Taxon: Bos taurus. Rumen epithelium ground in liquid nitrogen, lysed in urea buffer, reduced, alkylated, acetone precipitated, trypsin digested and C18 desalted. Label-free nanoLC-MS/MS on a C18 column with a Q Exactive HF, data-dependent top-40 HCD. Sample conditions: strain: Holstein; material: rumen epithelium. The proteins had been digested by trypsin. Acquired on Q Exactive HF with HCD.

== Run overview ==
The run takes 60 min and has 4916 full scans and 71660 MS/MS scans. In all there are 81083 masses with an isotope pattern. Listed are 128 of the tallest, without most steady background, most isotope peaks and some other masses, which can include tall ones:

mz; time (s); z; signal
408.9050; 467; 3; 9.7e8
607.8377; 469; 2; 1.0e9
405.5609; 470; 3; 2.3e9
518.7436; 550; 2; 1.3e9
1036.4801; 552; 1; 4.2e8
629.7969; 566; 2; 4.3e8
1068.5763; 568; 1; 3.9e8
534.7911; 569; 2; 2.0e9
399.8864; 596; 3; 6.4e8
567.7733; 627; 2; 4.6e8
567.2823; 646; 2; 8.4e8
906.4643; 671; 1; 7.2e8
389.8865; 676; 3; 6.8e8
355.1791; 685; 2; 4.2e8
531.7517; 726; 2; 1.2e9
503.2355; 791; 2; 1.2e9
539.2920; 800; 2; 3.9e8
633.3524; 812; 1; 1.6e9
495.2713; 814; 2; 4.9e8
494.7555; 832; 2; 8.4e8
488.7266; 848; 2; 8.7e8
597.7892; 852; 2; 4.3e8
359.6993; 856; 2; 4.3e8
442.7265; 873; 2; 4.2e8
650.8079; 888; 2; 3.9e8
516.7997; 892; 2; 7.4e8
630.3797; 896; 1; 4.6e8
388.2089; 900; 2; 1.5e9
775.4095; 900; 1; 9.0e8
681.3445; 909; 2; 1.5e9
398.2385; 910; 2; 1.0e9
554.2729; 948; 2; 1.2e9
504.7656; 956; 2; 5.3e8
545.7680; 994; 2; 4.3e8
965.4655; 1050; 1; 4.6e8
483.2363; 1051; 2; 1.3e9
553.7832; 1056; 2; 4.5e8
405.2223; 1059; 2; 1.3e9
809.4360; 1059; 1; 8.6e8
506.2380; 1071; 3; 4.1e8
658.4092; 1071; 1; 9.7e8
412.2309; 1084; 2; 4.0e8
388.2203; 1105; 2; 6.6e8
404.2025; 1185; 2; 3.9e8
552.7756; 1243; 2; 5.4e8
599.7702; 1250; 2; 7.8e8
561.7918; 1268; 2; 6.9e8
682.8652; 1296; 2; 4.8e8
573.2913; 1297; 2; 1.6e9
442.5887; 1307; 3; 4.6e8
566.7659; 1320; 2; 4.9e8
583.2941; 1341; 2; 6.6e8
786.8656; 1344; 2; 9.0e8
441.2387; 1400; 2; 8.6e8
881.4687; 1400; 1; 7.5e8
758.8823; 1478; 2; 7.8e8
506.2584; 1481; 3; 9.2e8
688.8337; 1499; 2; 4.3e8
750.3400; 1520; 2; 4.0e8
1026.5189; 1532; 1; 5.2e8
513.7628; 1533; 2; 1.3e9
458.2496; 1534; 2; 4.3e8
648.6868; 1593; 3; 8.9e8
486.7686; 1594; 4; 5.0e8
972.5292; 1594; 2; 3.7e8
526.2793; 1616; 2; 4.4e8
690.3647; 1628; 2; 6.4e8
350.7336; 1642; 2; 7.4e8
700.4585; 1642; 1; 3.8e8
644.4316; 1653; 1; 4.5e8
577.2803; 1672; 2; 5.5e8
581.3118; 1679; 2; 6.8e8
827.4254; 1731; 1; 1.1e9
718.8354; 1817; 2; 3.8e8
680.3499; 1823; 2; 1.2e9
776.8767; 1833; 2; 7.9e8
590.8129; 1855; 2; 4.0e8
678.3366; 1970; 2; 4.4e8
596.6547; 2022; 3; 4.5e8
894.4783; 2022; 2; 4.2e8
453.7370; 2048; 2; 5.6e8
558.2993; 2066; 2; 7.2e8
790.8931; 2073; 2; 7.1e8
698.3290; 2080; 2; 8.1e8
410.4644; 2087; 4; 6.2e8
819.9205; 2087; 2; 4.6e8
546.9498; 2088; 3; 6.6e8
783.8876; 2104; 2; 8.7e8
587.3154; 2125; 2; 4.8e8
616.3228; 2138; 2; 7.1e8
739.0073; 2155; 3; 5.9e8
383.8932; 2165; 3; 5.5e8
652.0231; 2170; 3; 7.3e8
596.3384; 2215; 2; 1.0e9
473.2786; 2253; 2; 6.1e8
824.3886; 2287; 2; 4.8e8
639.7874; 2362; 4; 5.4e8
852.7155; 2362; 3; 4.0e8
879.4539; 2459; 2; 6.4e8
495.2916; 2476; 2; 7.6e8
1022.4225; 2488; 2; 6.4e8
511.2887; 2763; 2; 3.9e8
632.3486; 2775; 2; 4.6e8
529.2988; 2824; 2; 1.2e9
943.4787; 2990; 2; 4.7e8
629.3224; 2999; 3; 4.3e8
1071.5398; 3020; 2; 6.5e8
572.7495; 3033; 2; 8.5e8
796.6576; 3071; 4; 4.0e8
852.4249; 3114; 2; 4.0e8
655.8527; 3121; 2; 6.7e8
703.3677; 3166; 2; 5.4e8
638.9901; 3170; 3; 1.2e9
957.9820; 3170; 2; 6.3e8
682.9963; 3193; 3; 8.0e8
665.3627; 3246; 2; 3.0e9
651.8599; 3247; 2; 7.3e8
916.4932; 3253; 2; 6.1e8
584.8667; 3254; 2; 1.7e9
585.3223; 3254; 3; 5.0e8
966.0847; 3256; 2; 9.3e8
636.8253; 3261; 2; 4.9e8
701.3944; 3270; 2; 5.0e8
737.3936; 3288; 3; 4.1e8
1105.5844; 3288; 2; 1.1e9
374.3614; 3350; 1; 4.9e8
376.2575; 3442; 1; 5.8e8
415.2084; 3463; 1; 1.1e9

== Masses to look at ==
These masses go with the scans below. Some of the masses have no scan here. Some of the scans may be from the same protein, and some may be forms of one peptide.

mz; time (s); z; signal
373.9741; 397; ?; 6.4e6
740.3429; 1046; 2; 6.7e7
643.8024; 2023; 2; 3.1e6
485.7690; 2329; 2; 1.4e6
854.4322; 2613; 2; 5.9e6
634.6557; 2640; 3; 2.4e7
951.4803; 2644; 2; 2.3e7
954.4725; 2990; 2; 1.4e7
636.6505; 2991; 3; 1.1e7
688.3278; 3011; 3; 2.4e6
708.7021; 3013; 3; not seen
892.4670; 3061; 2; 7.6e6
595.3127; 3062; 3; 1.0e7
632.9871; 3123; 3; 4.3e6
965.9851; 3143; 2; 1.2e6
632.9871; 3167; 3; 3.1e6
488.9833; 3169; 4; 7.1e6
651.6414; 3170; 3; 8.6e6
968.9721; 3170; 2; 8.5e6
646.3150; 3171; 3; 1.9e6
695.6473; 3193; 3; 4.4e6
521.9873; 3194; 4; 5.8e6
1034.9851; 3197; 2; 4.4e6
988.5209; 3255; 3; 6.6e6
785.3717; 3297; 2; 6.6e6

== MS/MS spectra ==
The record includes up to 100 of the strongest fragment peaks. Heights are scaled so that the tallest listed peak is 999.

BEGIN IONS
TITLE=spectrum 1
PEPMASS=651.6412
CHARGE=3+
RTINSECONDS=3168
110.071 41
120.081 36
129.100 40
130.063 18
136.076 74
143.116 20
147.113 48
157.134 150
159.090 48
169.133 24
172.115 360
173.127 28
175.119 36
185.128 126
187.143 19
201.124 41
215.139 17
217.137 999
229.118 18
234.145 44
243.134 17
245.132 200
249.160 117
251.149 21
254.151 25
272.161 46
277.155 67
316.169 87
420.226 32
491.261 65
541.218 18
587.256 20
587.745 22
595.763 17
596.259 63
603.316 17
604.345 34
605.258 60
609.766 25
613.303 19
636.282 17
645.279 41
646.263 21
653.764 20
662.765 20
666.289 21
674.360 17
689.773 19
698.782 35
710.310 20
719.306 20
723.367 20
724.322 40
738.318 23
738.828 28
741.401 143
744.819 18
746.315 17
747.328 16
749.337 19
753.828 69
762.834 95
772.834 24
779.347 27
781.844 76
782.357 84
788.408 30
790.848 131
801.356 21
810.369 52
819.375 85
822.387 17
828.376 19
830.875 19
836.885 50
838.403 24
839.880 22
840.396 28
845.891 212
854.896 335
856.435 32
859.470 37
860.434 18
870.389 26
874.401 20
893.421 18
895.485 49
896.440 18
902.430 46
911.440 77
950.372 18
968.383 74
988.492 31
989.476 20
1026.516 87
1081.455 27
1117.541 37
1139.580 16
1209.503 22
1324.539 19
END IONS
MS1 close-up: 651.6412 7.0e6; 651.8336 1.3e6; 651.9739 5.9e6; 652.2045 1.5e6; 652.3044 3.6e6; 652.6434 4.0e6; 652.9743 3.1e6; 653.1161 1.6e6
Peak annotations: y1 +K = 147.113, y2 +S = 234.145, y3 +W = 420.226, y4 +A = 491.261, y5 +L = 604.345, y6 +H = 741.401, y7 +D = 856.435, y10++ +SVE(ca) = 605.258, y11 +D = 1324.539, y13++ +SI = 762.834, y14++ +L = 819.375, y15++ +A = 854.896, y16++ +I = 911.440, b2 +MI = 245.132, b3 +A = 316.169, y1-H2O = 129.100, y10-H2O++ = 596.259, y11-H2O++ = 653.764, y12-H2O++ = 710.310, y13-H2O++ = 753.828, y14-H2O++ = 810.369, y15-H2O++ = 845.891, y16-H2O++ = 902.430, b12-H2O++ = 666.289, a2 = 217.137, int. IA-CO = 157.134, int. LS-CO = 173.127, int. IA = 185.128, int. LS = 201.124, int. ID = 229.118, int. HL = 251.149, int. ALS-H2O = 254.151, int. ALS = 272.161, imm H = 110.071, imm W = 159.090
Top candidate: MIALSIDSVEDHLAWSK plus a calcium ion in place of two protons (+37.947 Da), site not determined, probability 0.90

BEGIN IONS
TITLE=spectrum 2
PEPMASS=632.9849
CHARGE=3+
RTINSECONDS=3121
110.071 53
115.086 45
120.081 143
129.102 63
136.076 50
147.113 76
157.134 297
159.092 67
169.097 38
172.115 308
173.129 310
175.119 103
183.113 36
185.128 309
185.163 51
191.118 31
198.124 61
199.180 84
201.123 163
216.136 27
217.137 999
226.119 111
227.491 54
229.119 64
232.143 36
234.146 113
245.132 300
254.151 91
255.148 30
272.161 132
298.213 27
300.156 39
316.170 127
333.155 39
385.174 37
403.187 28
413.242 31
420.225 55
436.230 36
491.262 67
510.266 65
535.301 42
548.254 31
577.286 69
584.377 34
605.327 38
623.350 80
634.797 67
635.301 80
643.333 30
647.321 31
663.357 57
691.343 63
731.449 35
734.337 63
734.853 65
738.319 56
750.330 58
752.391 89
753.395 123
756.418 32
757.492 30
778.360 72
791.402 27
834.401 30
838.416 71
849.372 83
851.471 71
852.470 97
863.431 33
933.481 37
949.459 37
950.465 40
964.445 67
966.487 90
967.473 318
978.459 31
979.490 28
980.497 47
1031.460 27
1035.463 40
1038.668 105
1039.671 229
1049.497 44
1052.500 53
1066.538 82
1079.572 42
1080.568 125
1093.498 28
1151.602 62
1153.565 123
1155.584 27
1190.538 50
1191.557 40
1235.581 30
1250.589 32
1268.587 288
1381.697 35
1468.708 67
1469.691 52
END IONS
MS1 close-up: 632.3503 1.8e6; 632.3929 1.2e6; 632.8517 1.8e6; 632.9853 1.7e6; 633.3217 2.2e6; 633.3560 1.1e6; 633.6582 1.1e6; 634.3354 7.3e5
Compared with scan 1, the neutral mass is about 55.97 Da lighter. The peaks in common include that scan's b2, b3, y1, y2, y3 and y4. Shifted by that mass, divided by the ion's charge: that scan's y10++ to 577.286, y11 to 1268.587, y13++ to 734.853, y14++ to 791.402.
Peak annotations: y1 +K = 147.113, y2 +S = 234.146, y3 +W = 420.225, y4 +A = 491.262, y7 +D(-h2o)HL = 838.416, y8 +E = 967.473, y9 +V = 1066.538, y10 +S = 1153.565, y10++ = 577.286, y11 +D = 1268.587, y11++ = 634.797, y12 +I = 1381.697, y12++ = 691.343, y13 +S = 1468.708, y13++ = 734.853, y14++ +L = 791.402, b2 +MI = 245.132, b3 +A = 316.170, b12++ = 647.321, y1-H2O = 129.102, y2-H2O = 216.136, y8-H2O = 949.459, y9-NH3 = 1049.497, y11-H2O = 1250.589, a2 = 217.137, int. ALS-H2O = 254.151, int. ALS = 272.161, int. IAL = 298.213, imm H = 110.071, imm W = 159.092, y11++ isotope = 635.301, y8-H2O isotope = 950.465
Top candidate: MIALSIDSVED(-h2o)HLAWSK, probability 0.80

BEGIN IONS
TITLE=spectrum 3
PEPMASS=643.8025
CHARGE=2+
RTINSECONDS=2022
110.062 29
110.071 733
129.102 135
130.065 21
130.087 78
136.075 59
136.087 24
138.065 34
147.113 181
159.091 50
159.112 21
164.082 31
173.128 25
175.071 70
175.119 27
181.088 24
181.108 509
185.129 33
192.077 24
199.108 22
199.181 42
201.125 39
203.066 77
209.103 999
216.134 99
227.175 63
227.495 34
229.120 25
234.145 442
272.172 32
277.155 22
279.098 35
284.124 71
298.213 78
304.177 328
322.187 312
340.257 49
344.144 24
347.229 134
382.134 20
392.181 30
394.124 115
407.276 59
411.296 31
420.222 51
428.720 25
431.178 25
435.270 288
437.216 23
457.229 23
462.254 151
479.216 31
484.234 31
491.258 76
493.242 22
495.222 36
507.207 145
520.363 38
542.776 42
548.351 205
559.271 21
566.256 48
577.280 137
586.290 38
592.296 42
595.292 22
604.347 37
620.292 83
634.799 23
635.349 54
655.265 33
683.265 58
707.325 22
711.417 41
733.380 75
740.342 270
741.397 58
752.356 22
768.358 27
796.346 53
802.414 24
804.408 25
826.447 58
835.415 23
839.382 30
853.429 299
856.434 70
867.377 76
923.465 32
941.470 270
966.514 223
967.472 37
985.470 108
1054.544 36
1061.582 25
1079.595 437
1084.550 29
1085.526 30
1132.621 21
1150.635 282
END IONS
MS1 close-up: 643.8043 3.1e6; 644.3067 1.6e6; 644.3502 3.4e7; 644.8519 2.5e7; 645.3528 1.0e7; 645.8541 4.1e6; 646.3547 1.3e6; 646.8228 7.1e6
Compared with scan 1, the neutral mass is about 666.31 Da lighter. Recurring here: scan 1's y1, y2, y3, y4, y5, y6 and y7.
Peak annotations: y1 +K = 147.113, y2 +S = 234.145, y3 +W = 420.222, y4 +A = 491.258, y5 +L = 604.347, y6 +H = 741.397, y7 +D = 856.434, y7++ = 428.720, y8 +E = 985.470, y8++ = 493.242, y9 +V = 1084.550, y9++ = 542.776, y10++ +S = 586.290, b2 +DS = 203.066, b4 +VE = 431.178, b6 +DH = 683.265, b7 +L = 796.346, b8 +A = 867.377, y1-H2O = 129.102, y1-NH3 = 130.087, y2-H2O = 216.134, y8-H2O = 967.472, y8-H2O++ = 484.234, y10-H2O++ = 577.280, b3-H2O = 284.124, a2 = 175.071, a6 = 655.265, a7 = 768.358, parent-H2O++ = 634.799, int. HLA = 322.187, int. VED = 344.144, int. EDH = 382.134, int. DHLA = 437.216, int. EDHL = 495.222, imm H = 110.071, imm W = 159.091
Top candidate: DSVEDHLAWSK, probability 0.99

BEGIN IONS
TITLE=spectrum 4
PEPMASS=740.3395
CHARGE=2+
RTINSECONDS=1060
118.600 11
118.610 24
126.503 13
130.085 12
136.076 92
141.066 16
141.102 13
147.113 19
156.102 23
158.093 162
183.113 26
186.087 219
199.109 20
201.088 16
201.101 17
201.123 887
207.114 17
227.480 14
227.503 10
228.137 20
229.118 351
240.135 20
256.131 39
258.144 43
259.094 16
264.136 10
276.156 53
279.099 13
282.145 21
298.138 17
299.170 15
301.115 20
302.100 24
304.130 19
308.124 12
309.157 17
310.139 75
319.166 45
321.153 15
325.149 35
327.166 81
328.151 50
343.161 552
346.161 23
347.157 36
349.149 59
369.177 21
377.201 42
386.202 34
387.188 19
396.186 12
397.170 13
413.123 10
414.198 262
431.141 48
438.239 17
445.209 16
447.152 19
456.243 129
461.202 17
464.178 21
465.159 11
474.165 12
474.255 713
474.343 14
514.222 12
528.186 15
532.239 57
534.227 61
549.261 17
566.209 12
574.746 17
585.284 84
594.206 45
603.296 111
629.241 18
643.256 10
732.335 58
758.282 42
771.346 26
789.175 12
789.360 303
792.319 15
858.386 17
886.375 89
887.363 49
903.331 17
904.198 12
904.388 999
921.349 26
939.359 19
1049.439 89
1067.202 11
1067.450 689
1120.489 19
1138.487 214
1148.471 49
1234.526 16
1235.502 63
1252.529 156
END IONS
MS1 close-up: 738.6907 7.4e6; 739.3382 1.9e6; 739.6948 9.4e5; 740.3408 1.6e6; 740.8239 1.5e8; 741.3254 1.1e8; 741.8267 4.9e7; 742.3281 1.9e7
Peak annotations: y1 +K = 147.113, y2 +E = 276.156, y3 +T = 377.201, y4 +P = 474.255, y5 +E = 603.296, y6 +E = 732.335, y7 +G = 789.360, b2 +DI = 229.118, b3 +N = 343.161, b4 +A = 414.198, y1-NH3 = 130.085, y2-H2O = 258.144, y4-H2O = 456.243, y5-H2O = 585.284, y7-H2O = 771.346, y8-NH3 = 886.375, y9-NH3 = 1049.439, y10-NH3 = 1120.489, y11-NH3 = 1234.526, b3-H2O = 325.149, b4-H2O = 396.186, b4-NH3 = 397.170, a2 = 201.123, a4 = 386.202, int. NA-CO = 158.093, int. NA = 186.087, int. PT = 199.109, int. EE = 259.094, int. INA = 299.170, int. NGE = 301.115, int. EPT-H2O = 310.139, int. EPT = 328.151, int. NAY = 349.149, int. YNGE = 464.178, imm Y = 136.076
Top candidate: DINAYNGEEPTEK, probability 0.90

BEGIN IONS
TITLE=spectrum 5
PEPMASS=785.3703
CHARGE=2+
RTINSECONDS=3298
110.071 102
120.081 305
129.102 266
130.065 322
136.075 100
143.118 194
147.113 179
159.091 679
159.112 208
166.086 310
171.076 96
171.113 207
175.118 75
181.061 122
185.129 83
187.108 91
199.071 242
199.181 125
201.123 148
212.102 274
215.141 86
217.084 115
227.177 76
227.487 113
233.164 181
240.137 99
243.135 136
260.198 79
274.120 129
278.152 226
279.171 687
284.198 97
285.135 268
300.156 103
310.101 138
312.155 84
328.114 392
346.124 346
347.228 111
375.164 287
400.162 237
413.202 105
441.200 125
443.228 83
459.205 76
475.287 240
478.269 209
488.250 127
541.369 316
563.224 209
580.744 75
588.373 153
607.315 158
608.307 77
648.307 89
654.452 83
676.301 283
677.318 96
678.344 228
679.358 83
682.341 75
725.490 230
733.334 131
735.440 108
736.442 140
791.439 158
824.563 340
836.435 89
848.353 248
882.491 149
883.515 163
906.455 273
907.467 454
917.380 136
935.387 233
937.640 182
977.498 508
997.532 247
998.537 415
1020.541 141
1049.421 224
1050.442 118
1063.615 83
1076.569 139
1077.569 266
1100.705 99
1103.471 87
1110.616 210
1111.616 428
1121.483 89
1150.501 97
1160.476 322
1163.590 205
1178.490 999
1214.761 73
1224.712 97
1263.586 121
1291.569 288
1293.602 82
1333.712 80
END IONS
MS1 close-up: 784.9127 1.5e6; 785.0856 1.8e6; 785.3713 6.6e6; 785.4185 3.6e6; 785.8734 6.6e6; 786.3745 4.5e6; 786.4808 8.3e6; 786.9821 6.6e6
Peak annotations: y1 +F = 166.086, y2 +L = 279.171, b2 +FH = 285.135, b3 +D = 400.162, b4 +Y = 563.224, b5 +L = 676.301, b6 +G = 733.334, b7 +D = 848.353, b8 +S = 935.387, b9 +W = 1121.483, b10 +G = 1178.490, b11 +I = 1291.569, b8-H2O = 917.380, b9-H2O = 1103.471, b10-H2O = 1160.476, b10-H2O++ = 580.744, a10 = 1150.501, a11 = 1263.586, int. GIL = 284.198, imm H = 110.071, imm F = 120.081, imm Y = 136.075, imm W = 159.091
Top candidate: FHDYLGDSWGILF, probability 0.99

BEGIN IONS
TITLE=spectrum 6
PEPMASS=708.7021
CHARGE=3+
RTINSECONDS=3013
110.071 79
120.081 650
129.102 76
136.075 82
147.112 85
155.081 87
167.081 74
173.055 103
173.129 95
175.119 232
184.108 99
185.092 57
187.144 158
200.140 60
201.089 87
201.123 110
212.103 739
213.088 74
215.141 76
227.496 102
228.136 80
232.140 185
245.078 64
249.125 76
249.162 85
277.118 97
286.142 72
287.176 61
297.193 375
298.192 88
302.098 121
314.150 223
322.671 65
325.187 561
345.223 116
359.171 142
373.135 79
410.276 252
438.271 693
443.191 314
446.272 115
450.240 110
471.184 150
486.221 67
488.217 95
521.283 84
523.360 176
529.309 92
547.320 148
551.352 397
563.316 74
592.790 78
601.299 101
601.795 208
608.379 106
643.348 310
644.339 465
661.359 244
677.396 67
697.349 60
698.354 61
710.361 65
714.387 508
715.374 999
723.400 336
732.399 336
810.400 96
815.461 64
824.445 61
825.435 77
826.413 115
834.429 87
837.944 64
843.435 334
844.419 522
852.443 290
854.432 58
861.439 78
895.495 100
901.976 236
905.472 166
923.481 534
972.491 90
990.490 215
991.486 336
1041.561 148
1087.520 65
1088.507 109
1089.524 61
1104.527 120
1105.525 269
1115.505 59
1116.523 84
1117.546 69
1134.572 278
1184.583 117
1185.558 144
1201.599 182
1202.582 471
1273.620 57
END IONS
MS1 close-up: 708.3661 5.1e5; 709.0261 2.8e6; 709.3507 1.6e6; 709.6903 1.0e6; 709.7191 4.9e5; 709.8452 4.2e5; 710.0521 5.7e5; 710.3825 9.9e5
Peak annotations: no assignments
Top candidate: no reliable match

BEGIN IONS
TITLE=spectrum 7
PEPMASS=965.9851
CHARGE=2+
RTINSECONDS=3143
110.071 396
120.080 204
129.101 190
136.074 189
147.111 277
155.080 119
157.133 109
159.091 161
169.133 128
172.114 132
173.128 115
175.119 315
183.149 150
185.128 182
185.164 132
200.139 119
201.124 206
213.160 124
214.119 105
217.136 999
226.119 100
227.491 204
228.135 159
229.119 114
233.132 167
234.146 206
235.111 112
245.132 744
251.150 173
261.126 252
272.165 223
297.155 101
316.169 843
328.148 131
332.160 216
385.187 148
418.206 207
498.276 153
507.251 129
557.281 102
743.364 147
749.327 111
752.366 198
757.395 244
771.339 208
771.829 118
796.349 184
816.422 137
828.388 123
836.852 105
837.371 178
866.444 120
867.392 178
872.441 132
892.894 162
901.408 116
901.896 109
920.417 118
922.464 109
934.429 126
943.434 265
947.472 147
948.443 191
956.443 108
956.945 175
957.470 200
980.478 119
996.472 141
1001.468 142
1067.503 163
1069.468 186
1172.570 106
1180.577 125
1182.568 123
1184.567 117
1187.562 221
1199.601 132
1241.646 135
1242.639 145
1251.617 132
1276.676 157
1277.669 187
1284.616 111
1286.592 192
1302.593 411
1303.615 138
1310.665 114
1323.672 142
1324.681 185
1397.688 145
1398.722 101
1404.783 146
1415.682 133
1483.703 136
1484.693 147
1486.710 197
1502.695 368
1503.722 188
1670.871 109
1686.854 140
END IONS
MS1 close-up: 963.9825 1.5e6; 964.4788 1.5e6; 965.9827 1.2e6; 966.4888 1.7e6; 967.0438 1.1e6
Compared with scan 1, the neutral mass is about 21.95 Da lighter. Shared peaks include that scan's b2, b3, y1 and y2. Moved by the same mass: that scan's y11 to 1302.593.
Peak annotations: y1 +K = 147.111, y2 +S = 234.146, y4 +AW(ox) = 507.251, y6 +HL = 757.395, y7 +D = 872.441, y8 +E = 1001.468, y10 +SV = 1187.562, y11 +D = 1302.593, y12 +I = 1415.682, y13 +S = 1502.695, y15 +AL = 1686.854, b2 +MI = 245.132, b3 +A = 316.169, y1-H2O = 129.101, y3-H2O = 418.206, y12-H2O = 1397.688, y13-H2O = 1484.693, b5-H2O = 498.276, a2 = 217.136, parent-NH3++ = 957.470, imm H = 110.071, imm W = 159.091
Top candidate: MIALSIDSVEDHLAW(ox)SK, probability 0.75

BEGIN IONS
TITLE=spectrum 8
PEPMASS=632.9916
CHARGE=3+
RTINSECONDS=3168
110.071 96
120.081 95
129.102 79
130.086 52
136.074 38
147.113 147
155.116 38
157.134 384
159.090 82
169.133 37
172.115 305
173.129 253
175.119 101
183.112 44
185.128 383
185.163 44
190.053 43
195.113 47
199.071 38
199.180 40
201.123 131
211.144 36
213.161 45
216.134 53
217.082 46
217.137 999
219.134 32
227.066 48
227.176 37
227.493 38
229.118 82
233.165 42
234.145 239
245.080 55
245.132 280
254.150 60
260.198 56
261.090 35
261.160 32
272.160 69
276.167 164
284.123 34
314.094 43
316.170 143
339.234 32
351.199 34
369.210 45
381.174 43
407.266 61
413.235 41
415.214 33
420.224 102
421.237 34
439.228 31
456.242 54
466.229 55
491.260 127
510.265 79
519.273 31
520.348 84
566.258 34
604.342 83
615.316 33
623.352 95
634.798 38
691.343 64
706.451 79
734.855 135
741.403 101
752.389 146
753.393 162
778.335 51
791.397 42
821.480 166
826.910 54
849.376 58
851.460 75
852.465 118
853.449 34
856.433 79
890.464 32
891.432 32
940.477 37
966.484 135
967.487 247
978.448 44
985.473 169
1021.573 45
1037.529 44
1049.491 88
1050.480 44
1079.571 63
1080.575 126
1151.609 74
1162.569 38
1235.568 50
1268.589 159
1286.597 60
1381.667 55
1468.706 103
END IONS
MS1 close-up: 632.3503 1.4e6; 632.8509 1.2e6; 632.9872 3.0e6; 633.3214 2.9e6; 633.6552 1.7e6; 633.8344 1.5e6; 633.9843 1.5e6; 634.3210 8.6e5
Against scan 1, the neutral mass is about 55.95 Da lighter. Shared peaks include scan 1's b3, y1, y2, y3, y4, y5, y6 and y7. Shifted by that mass, divided by the ion's charge: scan 1's y11 to 1268.589, y13++ to 734.855, y14++ to 791.397, y15++ to 826.910.
Peak annotations: y1 +K = 147.113, y2 +S = 234.145, y3 +W = 420.224, y4 +A = 491.260, y5 +L = 604.342, y6 +H = 741.403, y7 +D = 856.433, y8 +E = 985.473, y11 +D(-h2o)SV = 1268.589, y11++ = 634.798, y12 +I = 1381.667, y12++ = 691.343, y13 +S = 1468.706, y13++ = 734.855, y14++ +L = 791.397, y15++ +A = 826.910, b2 +MI = 245.132, b3 +A = 316.170, y1-H2O = 129.102, y1-NH3 = 130.086, y2-H2O = 216.134, a2 = 217.137, int. ALS-H2O = 254.150, int. ALS = 272.160, int. D(-h2o)SV = 284.123, imm H = 110.071, imm W = 159.090
Top candidate: MIALSID(-h2o)SVEDHLAWSK, probability 0.50; alternatively MIALSIDS(-h2o)VEDHLAWSK, probability 0.35
These differ only in where the modification sits.

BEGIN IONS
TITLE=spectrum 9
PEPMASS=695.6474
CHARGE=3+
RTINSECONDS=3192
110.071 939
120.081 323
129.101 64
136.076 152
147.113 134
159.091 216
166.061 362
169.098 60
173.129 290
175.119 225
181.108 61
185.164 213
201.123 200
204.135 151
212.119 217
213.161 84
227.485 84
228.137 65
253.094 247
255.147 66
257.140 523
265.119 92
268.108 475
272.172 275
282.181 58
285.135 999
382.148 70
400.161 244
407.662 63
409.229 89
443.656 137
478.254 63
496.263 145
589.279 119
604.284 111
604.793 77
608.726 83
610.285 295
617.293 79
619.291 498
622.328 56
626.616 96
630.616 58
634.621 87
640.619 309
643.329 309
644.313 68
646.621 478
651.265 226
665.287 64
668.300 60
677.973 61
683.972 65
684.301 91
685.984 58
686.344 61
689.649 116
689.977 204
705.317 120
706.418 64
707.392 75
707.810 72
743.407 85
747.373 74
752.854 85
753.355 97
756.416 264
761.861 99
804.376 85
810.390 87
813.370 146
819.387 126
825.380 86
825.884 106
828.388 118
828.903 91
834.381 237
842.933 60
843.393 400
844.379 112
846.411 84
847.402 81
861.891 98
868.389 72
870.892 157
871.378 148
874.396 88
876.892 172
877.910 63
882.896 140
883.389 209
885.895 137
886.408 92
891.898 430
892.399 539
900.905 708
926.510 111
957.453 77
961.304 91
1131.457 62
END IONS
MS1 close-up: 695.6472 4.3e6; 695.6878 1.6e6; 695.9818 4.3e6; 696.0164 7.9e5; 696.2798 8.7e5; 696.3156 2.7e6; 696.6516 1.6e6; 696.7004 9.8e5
Peak annotations: y1 +R = 175.119, y2 +P = 272.172, y3 +H = 409.229, y4 +S = 496.263, y5 +F = 643.329, y6 +L = 756.416, y12++ = 705.317, y13++ +L = 761.861, y14++ +Y = 843.393, y15++ +D = 900.905, y16+++ +H = 646.621, b2 +FH = 285.135, b3 +D = 400.161, b7++ = 443.656, b10++ +SWG = 608.726, y2-NH3 = 255.147, y4-H2O = 478.254, y11-NH3++ = 668.300, y13-H2O++ = 752.854, y14-H2O++ = 834.381, y15-H2O++ = 891.898, y15-NH3++ = 892.399, b3-H2O = 382.148, a2 = 257.140, parent-H2O+++ = 689.649, parent-NH3+++ = 689.977, int. HD = 253.094, imm H = 110.071, imm F = 120.081, imm Y = 136.076, imm W = 159.091, y13-H2O++ isotope = 753.355
Top candidate: FHDYLGDSWGILFSHPR plus a calcium ion in place of two protons (+37.947 Da), site not determined, probability 0.90

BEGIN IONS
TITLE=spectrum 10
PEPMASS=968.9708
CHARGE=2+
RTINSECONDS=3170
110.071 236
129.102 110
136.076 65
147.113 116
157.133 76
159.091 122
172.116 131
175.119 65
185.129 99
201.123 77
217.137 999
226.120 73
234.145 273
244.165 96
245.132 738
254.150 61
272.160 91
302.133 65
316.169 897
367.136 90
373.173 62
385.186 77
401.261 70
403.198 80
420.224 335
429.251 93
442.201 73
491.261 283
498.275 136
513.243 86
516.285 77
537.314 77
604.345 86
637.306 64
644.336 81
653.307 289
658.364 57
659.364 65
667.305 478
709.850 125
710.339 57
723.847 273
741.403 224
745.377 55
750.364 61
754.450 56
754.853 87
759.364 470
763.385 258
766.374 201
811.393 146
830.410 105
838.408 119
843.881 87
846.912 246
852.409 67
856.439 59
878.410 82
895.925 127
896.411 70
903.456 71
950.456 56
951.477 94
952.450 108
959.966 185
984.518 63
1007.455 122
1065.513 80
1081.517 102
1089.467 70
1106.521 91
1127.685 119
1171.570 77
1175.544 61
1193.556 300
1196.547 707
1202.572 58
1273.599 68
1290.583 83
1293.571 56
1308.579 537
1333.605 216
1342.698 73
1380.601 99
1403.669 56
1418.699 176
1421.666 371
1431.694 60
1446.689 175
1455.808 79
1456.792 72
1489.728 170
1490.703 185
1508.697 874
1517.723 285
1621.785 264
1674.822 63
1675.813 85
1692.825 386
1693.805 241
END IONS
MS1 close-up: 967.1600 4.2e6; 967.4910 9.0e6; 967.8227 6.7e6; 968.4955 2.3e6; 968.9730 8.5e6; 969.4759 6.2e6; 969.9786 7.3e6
Compared with scan 1, this peptide measures about 15.97 Da lighter. Shared peaks include that scan's b3, y1, y2, y3, y4, y5, y6 and y7. Moved by the same mass, divided by the ion's charge: that scan's y11 to 1308.579, y13++ to 754.853, y14++ to 811.393, y15++ to 846.912, y16++ to 903.456.
Peak annotations: y1 +K = 147.113, y2 +S = 234.145, y3 +W = 420.224, y4 +A = 491.261, y5 +L = 604.345, y6 +H = 741.403, y7 +D = 856.439, y8 +E(na) = 1007.455, y9 +V = 1106.521, y10 +S = 1193.556, y11 +D = 1308.579, y12 +I = 1421.666, y13 +S = 1508.697, y13++ = 754.853, y14 +L = 1621.785, y14++ = 811.393, y15 +A = 1692.825, y15++ = 846.912, y16++ +I = 903.456, b2 +MI = 245.132, b3 +A = 316.169, b4 +L = 429.251, b5 +S = 516.285, b10 = 1081.517, b11 +D = 1196.547, b12 +H = 1333.605, b12++ = 667.305, b13 +L = 1446.689, b13++ = 723.847, b14 +A = 1517.723, b14++ = 759.364, b15++ +W = 852.409, b16++ +S = 895.925, y1-H2O = 129.102, y3-NH3 = 403.198, y10-H2O = 1175.544, y11-H2O = 1290.583, y12-H2O = 1403.669, y15-H2O = 1674.822, b5-H2O = 498.275, b14-H2O++ = 750.364, a2 = 217.137, a4 = 401.261, a13 = 1418.699, a14 = 1489.728, parent-H2O++ = 959.966, int. IA-CO = 157.133, int. IA = 185.129, int. LS = 201.123, int. ALS-H2O = 254.150, int. ALS = 272.160, int. DSV = 302.133, imm H = 110.071, imm W = 159.091, y15-H2O isotope = 1675.813
Top candidate: MIALSIDSVEDHLAWSK, carrying a sodium ion in place of a proton (+21.982 Da) at an undetermined site, probability 0.90

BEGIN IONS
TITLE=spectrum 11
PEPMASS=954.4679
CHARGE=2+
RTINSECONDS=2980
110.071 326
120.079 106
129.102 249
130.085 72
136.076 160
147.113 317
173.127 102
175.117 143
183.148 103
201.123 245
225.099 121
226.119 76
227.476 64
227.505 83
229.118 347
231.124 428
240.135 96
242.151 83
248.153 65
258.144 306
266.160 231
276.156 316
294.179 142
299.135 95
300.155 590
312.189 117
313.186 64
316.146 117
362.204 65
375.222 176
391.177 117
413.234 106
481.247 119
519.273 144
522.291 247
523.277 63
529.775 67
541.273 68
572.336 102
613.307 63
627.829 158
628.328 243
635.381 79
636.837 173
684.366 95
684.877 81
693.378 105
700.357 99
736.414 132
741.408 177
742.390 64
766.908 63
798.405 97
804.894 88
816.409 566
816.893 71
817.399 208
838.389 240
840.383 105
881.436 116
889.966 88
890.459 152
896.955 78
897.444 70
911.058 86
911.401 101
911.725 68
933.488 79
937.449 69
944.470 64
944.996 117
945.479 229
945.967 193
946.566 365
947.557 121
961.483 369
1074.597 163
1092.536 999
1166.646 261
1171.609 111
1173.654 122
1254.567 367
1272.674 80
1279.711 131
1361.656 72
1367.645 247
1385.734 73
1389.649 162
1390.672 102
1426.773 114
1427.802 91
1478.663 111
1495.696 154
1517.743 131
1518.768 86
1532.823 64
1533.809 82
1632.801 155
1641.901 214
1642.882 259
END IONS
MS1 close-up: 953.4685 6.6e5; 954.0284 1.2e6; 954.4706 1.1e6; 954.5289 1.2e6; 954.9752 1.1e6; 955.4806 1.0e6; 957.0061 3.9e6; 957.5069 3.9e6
Peak annotations: y1 +K = 147.113, y2 +E = 276.156, y3 +D = 391.177, y4 +K = 519.273, y7 +PAE = 816.409, y11 = 1254.567, y12 +L = 1367.645, y13 +Q = 1495.696, y14++ +I = 804.894, y16++ +LA = 896.955, b2 +DL = 229.118, b3 +A = 300.155, b4 +I = 413.234, b10 = 1092.536, b13 +PAE = 1389.649, b14 +K = 1517.743, b15 +D = 1632.801, b15++ = 816.893, b16++ +E = 881.436, y1-H2O = 129.102, y1-NH3 = 130.085, y2-H2O = 258.144, y7-H2O = 798.405, y13-NH3 = 1478.663, a2 = 201.123, parent-H2O++ = 945.479, parent-NH3++ = 945.967, int. AIQ = 313.186
Top candidate: DLAIQLGMLDPAEKDEK and a sodium ion in place of a proton (+21.982 Da), position not fixed by the fragments, probability 0.90

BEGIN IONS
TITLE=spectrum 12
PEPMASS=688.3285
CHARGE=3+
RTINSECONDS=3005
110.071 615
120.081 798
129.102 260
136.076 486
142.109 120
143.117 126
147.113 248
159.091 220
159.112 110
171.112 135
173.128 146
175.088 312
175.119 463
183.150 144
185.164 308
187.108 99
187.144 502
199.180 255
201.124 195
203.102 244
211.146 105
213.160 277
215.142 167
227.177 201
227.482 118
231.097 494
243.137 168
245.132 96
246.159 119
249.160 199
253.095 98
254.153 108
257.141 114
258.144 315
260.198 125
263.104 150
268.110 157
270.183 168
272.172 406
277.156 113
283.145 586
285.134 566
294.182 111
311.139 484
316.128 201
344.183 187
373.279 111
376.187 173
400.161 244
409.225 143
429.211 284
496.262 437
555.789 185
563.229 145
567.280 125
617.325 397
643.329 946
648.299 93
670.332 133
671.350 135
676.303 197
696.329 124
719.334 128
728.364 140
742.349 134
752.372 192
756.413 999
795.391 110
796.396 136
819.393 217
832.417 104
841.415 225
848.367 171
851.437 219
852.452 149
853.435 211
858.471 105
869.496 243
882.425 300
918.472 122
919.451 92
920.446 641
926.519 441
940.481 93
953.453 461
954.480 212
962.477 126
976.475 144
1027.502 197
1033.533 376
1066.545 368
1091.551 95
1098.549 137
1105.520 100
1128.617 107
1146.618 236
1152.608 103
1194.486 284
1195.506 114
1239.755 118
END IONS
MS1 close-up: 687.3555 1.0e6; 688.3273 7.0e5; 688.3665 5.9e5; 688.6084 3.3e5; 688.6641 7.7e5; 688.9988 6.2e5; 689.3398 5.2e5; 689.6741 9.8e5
Compared with scan 9, this peptide measures about 21.96 Da lighter. The peaks in common include scan 9's b2, b3, y1, y2, y3, y4, y5 and y6. Moved by the same mass, divided by the ion's charge: scan 9's y14++ to 832.417.
Peak annotations: y1 +R = 175.119, y2 +P = 272.172, y3 +H = 409.225, y4 +S = 496.262, y5 +F = 643.329, y6 +L = 756.413, y7 +I = 869.496, y8 +G = 926.519, y14++ = 832.417, b2 +FH = 285.134, b3 +D = 400.161, b4 +Y = 563.229, b5 +L = 676.303, b7 +GD = 848.367, b10 +SW(ox)G = 1194.486, y9-H2O++ = 555.789, a2 = 257.141, imm H = 110.071, imm F = 120.081, imm Y = 136.076, imm W = 159.091
Top candidate: FHDYLGDSW(ox)GILFSHPR, probability 0.70

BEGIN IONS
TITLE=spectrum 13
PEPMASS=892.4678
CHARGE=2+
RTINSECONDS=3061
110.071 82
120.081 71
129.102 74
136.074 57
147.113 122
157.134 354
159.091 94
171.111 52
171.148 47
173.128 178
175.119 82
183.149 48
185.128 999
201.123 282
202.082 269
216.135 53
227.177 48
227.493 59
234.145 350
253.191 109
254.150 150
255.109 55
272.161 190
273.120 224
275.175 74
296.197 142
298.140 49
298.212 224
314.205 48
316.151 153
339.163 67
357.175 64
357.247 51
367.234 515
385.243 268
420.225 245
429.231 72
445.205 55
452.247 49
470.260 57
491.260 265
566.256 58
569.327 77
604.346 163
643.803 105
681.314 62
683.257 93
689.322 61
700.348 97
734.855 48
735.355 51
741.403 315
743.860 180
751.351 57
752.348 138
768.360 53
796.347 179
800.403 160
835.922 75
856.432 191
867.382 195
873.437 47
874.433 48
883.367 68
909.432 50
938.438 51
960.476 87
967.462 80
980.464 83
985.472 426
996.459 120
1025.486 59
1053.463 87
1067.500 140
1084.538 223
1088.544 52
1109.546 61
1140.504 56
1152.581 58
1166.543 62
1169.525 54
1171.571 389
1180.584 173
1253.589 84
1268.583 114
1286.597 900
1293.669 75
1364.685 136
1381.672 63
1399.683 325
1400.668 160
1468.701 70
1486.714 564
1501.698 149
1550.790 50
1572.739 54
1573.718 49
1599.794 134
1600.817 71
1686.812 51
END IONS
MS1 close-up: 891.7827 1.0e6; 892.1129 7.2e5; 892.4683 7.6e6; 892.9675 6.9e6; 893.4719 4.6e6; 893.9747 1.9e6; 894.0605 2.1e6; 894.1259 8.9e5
Compared with scan 3, the neutral mass is about 497.33 Da heavier. Recurring here: scan 3's y2, y3, y4, y5, y6, y7, y8 and y9. Shifted by that mass: that scan's b6 to 1180.584 (b11 here), b7 to 1293.669 (b12 here).
Peak annotations: y1 +K = 147.113, y2 +S = 234.145, y3 +W = 420.225, y4 +A = 491.260, y5 +L = 604.346, y6 +H = 741.403, y7 +D = 856.432, y8 +E = 985.472, y9 +V = 1084.538, y10 +S = 1171.571, y11 +D = 1286.597, y11++ = 643.803, y12 +I = 1399.683, y12++ = 700.348, y13 +S = 1486.714, y13++ = 743.860, y14 +L = 1599.794, y14++ = 800.403, y15++ +A = 835.922, b2 +IA = 185.128, b3 +L = 298.212, b4 +S = 385.243, b11 = 1180.584, b12 +L = 1293.669, b14 +AW = 1550.790, y1-H2O = 129.102, y2-H2O = 216.135, y8-H2O = 967.462, y11-H2O = 1268.583, y12-H2O = 1381.672, y13-H2O = 1468.701, y13-H2O++ = 734.855, y13-NH3++ = 735.355, b4-H2O = 367.234, a2 = 157.134, a4 = 357.247, a11 = 1152.581, int. LS-CO = 173.128, int. LS = 201.123, int. ALS-H2O = 254.150, int. ALS = 272.161, int. LSI-H2O = 296.197, int. SID-H2O = 298.140, int. LSI = 314.205, int. SID = 316.151, int. LSID = 429.231, imm H = 110.071, imm W = 159.091
Top candidate: IALSIDSVEDHLAWSK, probability 0.99

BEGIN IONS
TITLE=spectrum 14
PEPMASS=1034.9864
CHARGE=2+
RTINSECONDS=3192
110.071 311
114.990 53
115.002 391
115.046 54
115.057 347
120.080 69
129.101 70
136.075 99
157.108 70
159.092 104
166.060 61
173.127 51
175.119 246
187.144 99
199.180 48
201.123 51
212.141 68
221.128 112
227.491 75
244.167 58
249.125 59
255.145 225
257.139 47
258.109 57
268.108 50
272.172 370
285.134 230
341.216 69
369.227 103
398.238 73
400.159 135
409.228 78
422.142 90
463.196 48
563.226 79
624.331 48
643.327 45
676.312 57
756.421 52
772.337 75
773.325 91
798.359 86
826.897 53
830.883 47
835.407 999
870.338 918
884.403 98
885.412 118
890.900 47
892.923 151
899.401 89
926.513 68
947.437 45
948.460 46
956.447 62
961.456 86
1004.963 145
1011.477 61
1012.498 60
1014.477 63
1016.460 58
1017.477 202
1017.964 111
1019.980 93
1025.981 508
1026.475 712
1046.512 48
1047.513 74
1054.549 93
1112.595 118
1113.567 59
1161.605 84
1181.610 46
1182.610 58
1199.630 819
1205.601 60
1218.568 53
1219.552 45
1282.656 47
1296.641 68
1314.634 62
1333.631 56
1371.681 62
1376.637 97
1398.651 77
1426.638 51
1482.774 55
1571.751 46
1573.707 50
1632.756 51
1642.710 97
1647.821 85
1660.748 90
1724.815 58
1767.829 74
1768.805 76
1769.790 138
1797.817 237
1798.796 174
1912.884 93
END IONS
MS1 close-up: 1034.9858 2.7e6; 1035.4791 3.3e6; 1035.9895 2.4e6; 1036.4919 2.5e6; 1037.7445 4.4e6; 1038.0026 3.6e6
Compared with scan 9, this peptide measures about 15.96 Da lighter. The peaks in common include scan 9's b2, y1, y2, y3, y5 and y6. Moved by the same mass, divided by the ion's charge: scan 9's y15++ to 892.923.
Peak annotations: y1 +R = 175.119, y2 +P = 272.172, y3 +H = 409.228, y5 +FS = 643.327, y6 +L = 756.421, y8 +GI = 926.513, y9 +W = 1112.595, y10 +S = 1199.630, y11 +D = 1314.634, y12 +G = 1371.681, y14 +YL = 1647.821, y15++ +D(na) = 892.923, y16++ +H = 961.456, b2 +FH = 285.134, b3 +D(na) = 422.142, b7 = 870.338, b12 = 1426.638, b13 +F = 1573.707, b14 +S = 1660.748, b14++ = 830.883, b15 +H = 1797.817, b15++ = 899.401, y1-H2O = 157.108, y2-NH3 = 255.145, y10-H2O = 1181.610, y10-NH3 = 1182.610, y11-H2O = 1296.641, y15-NH3 = 1767.829, y15-NH3++ = 884.403, b9-H2O++ = 563.226, b14-H2O = 1642.710, a2 = 257.139, a12 = 1398.651, parent-H2O++ = 1025.981, parent-NH3++ = 1026.475, imm H = 110.071, imm F = 120.080, imm Y = 136.075, imm W = 159.092
Top candidate: FHDYLGDSWGILFSHPR plus a sodium ion in place of a proton (+21.982 Da), site not determined, probability 0.90

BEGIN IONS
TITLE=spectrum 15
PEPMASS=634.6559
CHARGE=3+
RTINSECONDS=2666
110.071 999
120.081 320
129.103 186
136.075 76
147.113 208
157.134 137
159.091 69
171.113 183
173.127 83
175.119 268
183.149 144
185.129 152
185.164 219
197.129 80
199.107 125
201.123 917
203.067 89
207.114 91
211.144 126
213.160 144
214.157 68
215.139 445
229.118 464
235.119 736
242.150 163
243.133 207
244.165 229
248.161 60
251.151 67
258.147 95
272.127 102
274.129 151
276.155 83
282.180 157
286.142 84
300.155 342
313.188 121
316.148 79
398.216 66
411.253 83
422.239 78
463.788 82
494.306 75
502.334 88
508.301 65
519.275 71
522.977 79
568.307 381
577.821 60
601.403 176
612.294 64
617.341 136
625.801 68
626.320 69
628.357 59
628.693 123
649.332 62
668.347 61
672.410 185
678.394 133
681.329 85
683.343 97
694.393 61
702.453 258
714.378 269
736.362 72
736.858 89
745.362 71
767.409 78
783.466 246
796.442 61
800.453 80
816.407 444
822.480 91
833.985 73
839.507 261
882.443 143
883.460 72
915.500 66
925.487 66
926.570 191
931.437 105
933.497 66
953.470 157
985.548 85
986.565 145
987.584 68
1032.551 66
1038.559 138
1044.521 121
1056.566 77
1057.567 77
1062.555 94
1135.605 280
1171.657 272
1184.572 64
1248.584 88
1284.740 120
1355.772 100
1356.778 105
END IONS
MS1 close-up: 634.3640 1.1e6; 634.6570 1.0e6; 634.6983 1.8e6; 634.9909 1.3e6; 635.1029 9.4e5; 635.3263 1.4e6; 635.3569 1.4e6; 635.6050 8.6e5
Against scan 11, this peptide measures about 5.98 Da lighter. The peaks in common include scan 11's b2, b3, y1, y2, y4 and y7. Shifted by that mass: that scan's y11 to 1248.584.
Peak annotations: y1 +K = 147.113, y2 +E = 276.155, y4 +KD = 519.275, y7 +PAE = 816.407, y8 +D = 931.437, y9 +L = 1044.521, y11 +GM(ox) = 1248.584, y12++ +L = 681.329, y13++ +Q = 745.362, b2 +DL = 229.118, b3 +A = 300.155, y1-H2O = 129.103, y2-H2O = 258.147, y5-NH3++ = 316.148, y11-CH4SO = 1184.572, y12-CH4SO++ = 649.332, y13-H2O++ = 736.362, y13-NH3++ = 736.858, a2 = 201.123, int. AIQ = 313.188
Top candidate: DLAIQLGM(ox)LDPAEKDEK, probability 0.99
Likely interfering peptide: HPTPLALGQFHTVTLLR, 3+, precursor 634.36. Ions: y1 = 175.119, b2 = 235.119, y4 = 502.334, y5 = 601.403, b6 = 617.341, y6 = 702.453, y7 = 839.507, b9 = 915.500, y10 = 1171.657, y11 = 1284.740, y12 = 1355.772

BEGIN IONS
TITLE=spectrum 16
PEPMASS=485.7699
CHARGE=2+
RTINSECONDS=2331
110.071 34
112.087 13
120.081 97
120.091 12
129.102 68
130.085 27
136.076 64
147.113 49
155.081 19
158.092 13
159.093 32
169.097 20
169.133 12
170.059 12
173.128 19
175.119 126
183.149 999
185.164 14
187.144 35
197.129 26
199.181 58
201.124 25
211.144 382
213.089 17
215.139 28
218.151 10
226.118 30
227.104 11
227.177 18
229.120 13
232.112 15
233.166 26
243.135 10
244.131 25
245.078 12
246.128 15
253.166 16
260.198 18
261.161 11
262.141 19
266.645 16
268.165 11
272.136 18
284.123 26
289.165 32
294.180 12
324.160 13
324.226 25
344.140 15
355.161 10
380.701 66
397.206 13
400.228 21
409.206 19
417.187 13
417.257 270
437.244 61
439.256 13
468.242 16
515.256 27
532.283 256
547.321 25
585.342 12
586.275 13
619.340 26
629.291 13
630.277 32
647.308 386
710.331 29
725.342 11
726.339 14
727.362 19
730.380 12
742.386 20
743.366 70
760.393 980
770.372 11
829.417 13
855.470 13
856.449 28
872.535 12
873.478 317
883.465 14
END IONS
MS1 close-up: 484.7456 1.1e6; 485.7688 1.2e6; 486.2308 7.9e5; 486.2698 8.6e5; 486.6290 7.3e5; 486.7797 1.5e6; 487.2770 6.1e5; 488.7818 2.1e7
Peak annotations: y1 +R = 175.119, y2 +N = 289.165, y3 +K = 417.257, y4 +D = 532.283, y4++ = 266.645, y5 +D = 647.308, y5++ = 324.160, y6 +I = 760.393, y6++ = 380.701, y7 +I = 873.478, y7++ = 437.244, b2 +PI = 211.144, b3 +I = 324.226, b4 +D = 439.256, y1-NH3 = 158.092, y2-NH3 = 272.136, y3-NH3 = 400.228, y4-NH3 = 515.256, y5-NH3 = 630.277, y6-H2O = 742.386, y6-NH3 = 743.366, y7-H2O = 855.470, y7-NH3 = 856.449, a2 = 183.149, int. II-CO = 199.181, int. ID-CO = 201.124, int. II = 227.177, int. ID = 229.120, int. DK = 244.131, imm R-NH3 = 112.087
Top candidate: PIIDDKNR, probability 0.99

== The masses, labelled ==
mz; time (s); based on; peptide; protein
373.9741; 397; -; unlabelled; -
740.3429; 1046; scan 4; DINAYNGEEPTEK; PRDX6
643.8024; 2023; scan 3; DSVEDHLAWSK; PRDX6
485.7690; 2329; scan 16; PIIDDKNR; PRDX6
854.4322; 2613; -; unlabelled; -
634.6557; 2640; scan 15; DLAIQLGM(ox)LDPAEKDEK; PRDX6
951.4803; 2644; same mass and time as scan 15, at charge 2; DLAIQLGM(ox)LDPAEKDEK; PRDX6
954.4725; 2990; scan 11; DLAIQLGMLDPAEKDEK plus a sodium ion in place of a proton (+21.982 Da), site not determined; PRDX6
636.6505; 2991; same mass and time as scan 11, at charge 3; DLAIQLGMLDPAEKDEK and a sodium ion in place of a proton (+21.982 Da), position not fixed by the fragments; PRDX6
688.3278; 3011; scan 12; FHDYLGDSW(ox)GILFSHPR (uncertain); PRDX6, if the peptide is right
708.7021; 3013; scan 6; unlabelled; -
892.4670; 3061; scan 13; IALSIDSVEDHLAWSK; PRDX6
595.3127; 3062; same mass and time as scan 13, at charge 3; IALSIDSVEDHLAWSK; PRDX6
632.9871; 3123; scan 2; MIALSIDSVED(-h2o)HLAWSK (uncertain); PRDX6, if the peptide is right
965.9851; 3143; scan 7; MIALSIDSVEDHLAW(ox)SK (uncertain); PRDX6, if the peptide is right
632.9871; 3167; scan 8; MIALSID(-h2o)SVEDHLAWSK (site uncertain); PRDX6
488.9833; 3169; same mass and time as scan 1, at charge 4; MIALSIDSVEDHLAWSK plus a calcium ion in place of two protons (+37.947 Da), site not determined; PRDX6
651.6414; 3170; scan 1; MIALSIDSVEDHLAWSK plus a calcium ion in place of two protons (+37.947 Da), site not determined; PRDX6
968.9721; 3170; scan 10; MIALSIDSVEDHLAWSK with a sodium ion in place of a proton (+21.982 Da) (unlocalised); PRDX6
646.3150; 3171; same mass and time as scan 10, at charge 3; MIALSIDSVEDHLAWSK, carrying a sodium ion in place of a proton (+21.982 Da) at an undetermined site; PRDX6
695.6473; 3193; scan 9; FHDYLGDSWGILFSHPR with a calcium ion in place of two protons (+37.947 Da); the site is not settled; PRDX6
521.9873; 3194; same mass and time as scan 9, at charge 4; FHDYLGDSWGILFSHPR plus a calcium ion in place of two protons (+37.947 Da), site not determined; PRDX6
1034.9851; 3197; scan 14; FHDYLGDSWGILFSHPR and a sodium ion in place of a proton (+21.982 Da), position not fixed by the fragments; PRDX6
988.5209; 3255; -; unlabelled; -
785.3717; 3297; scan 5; FHDYLGDSWGILF; PRDX6

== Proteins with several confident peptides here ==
- Scans 1, 3, 4, 5, 8, 9, 10, 11, 13, 14, 15 and 16: 8 peptides of Peroxiredoxin-6 (PRDX6, O77834). These scans cover residues 25-41, 68-97 and 101-125 of its 224 residues. Scans 2, 7 and 12 may belong here too.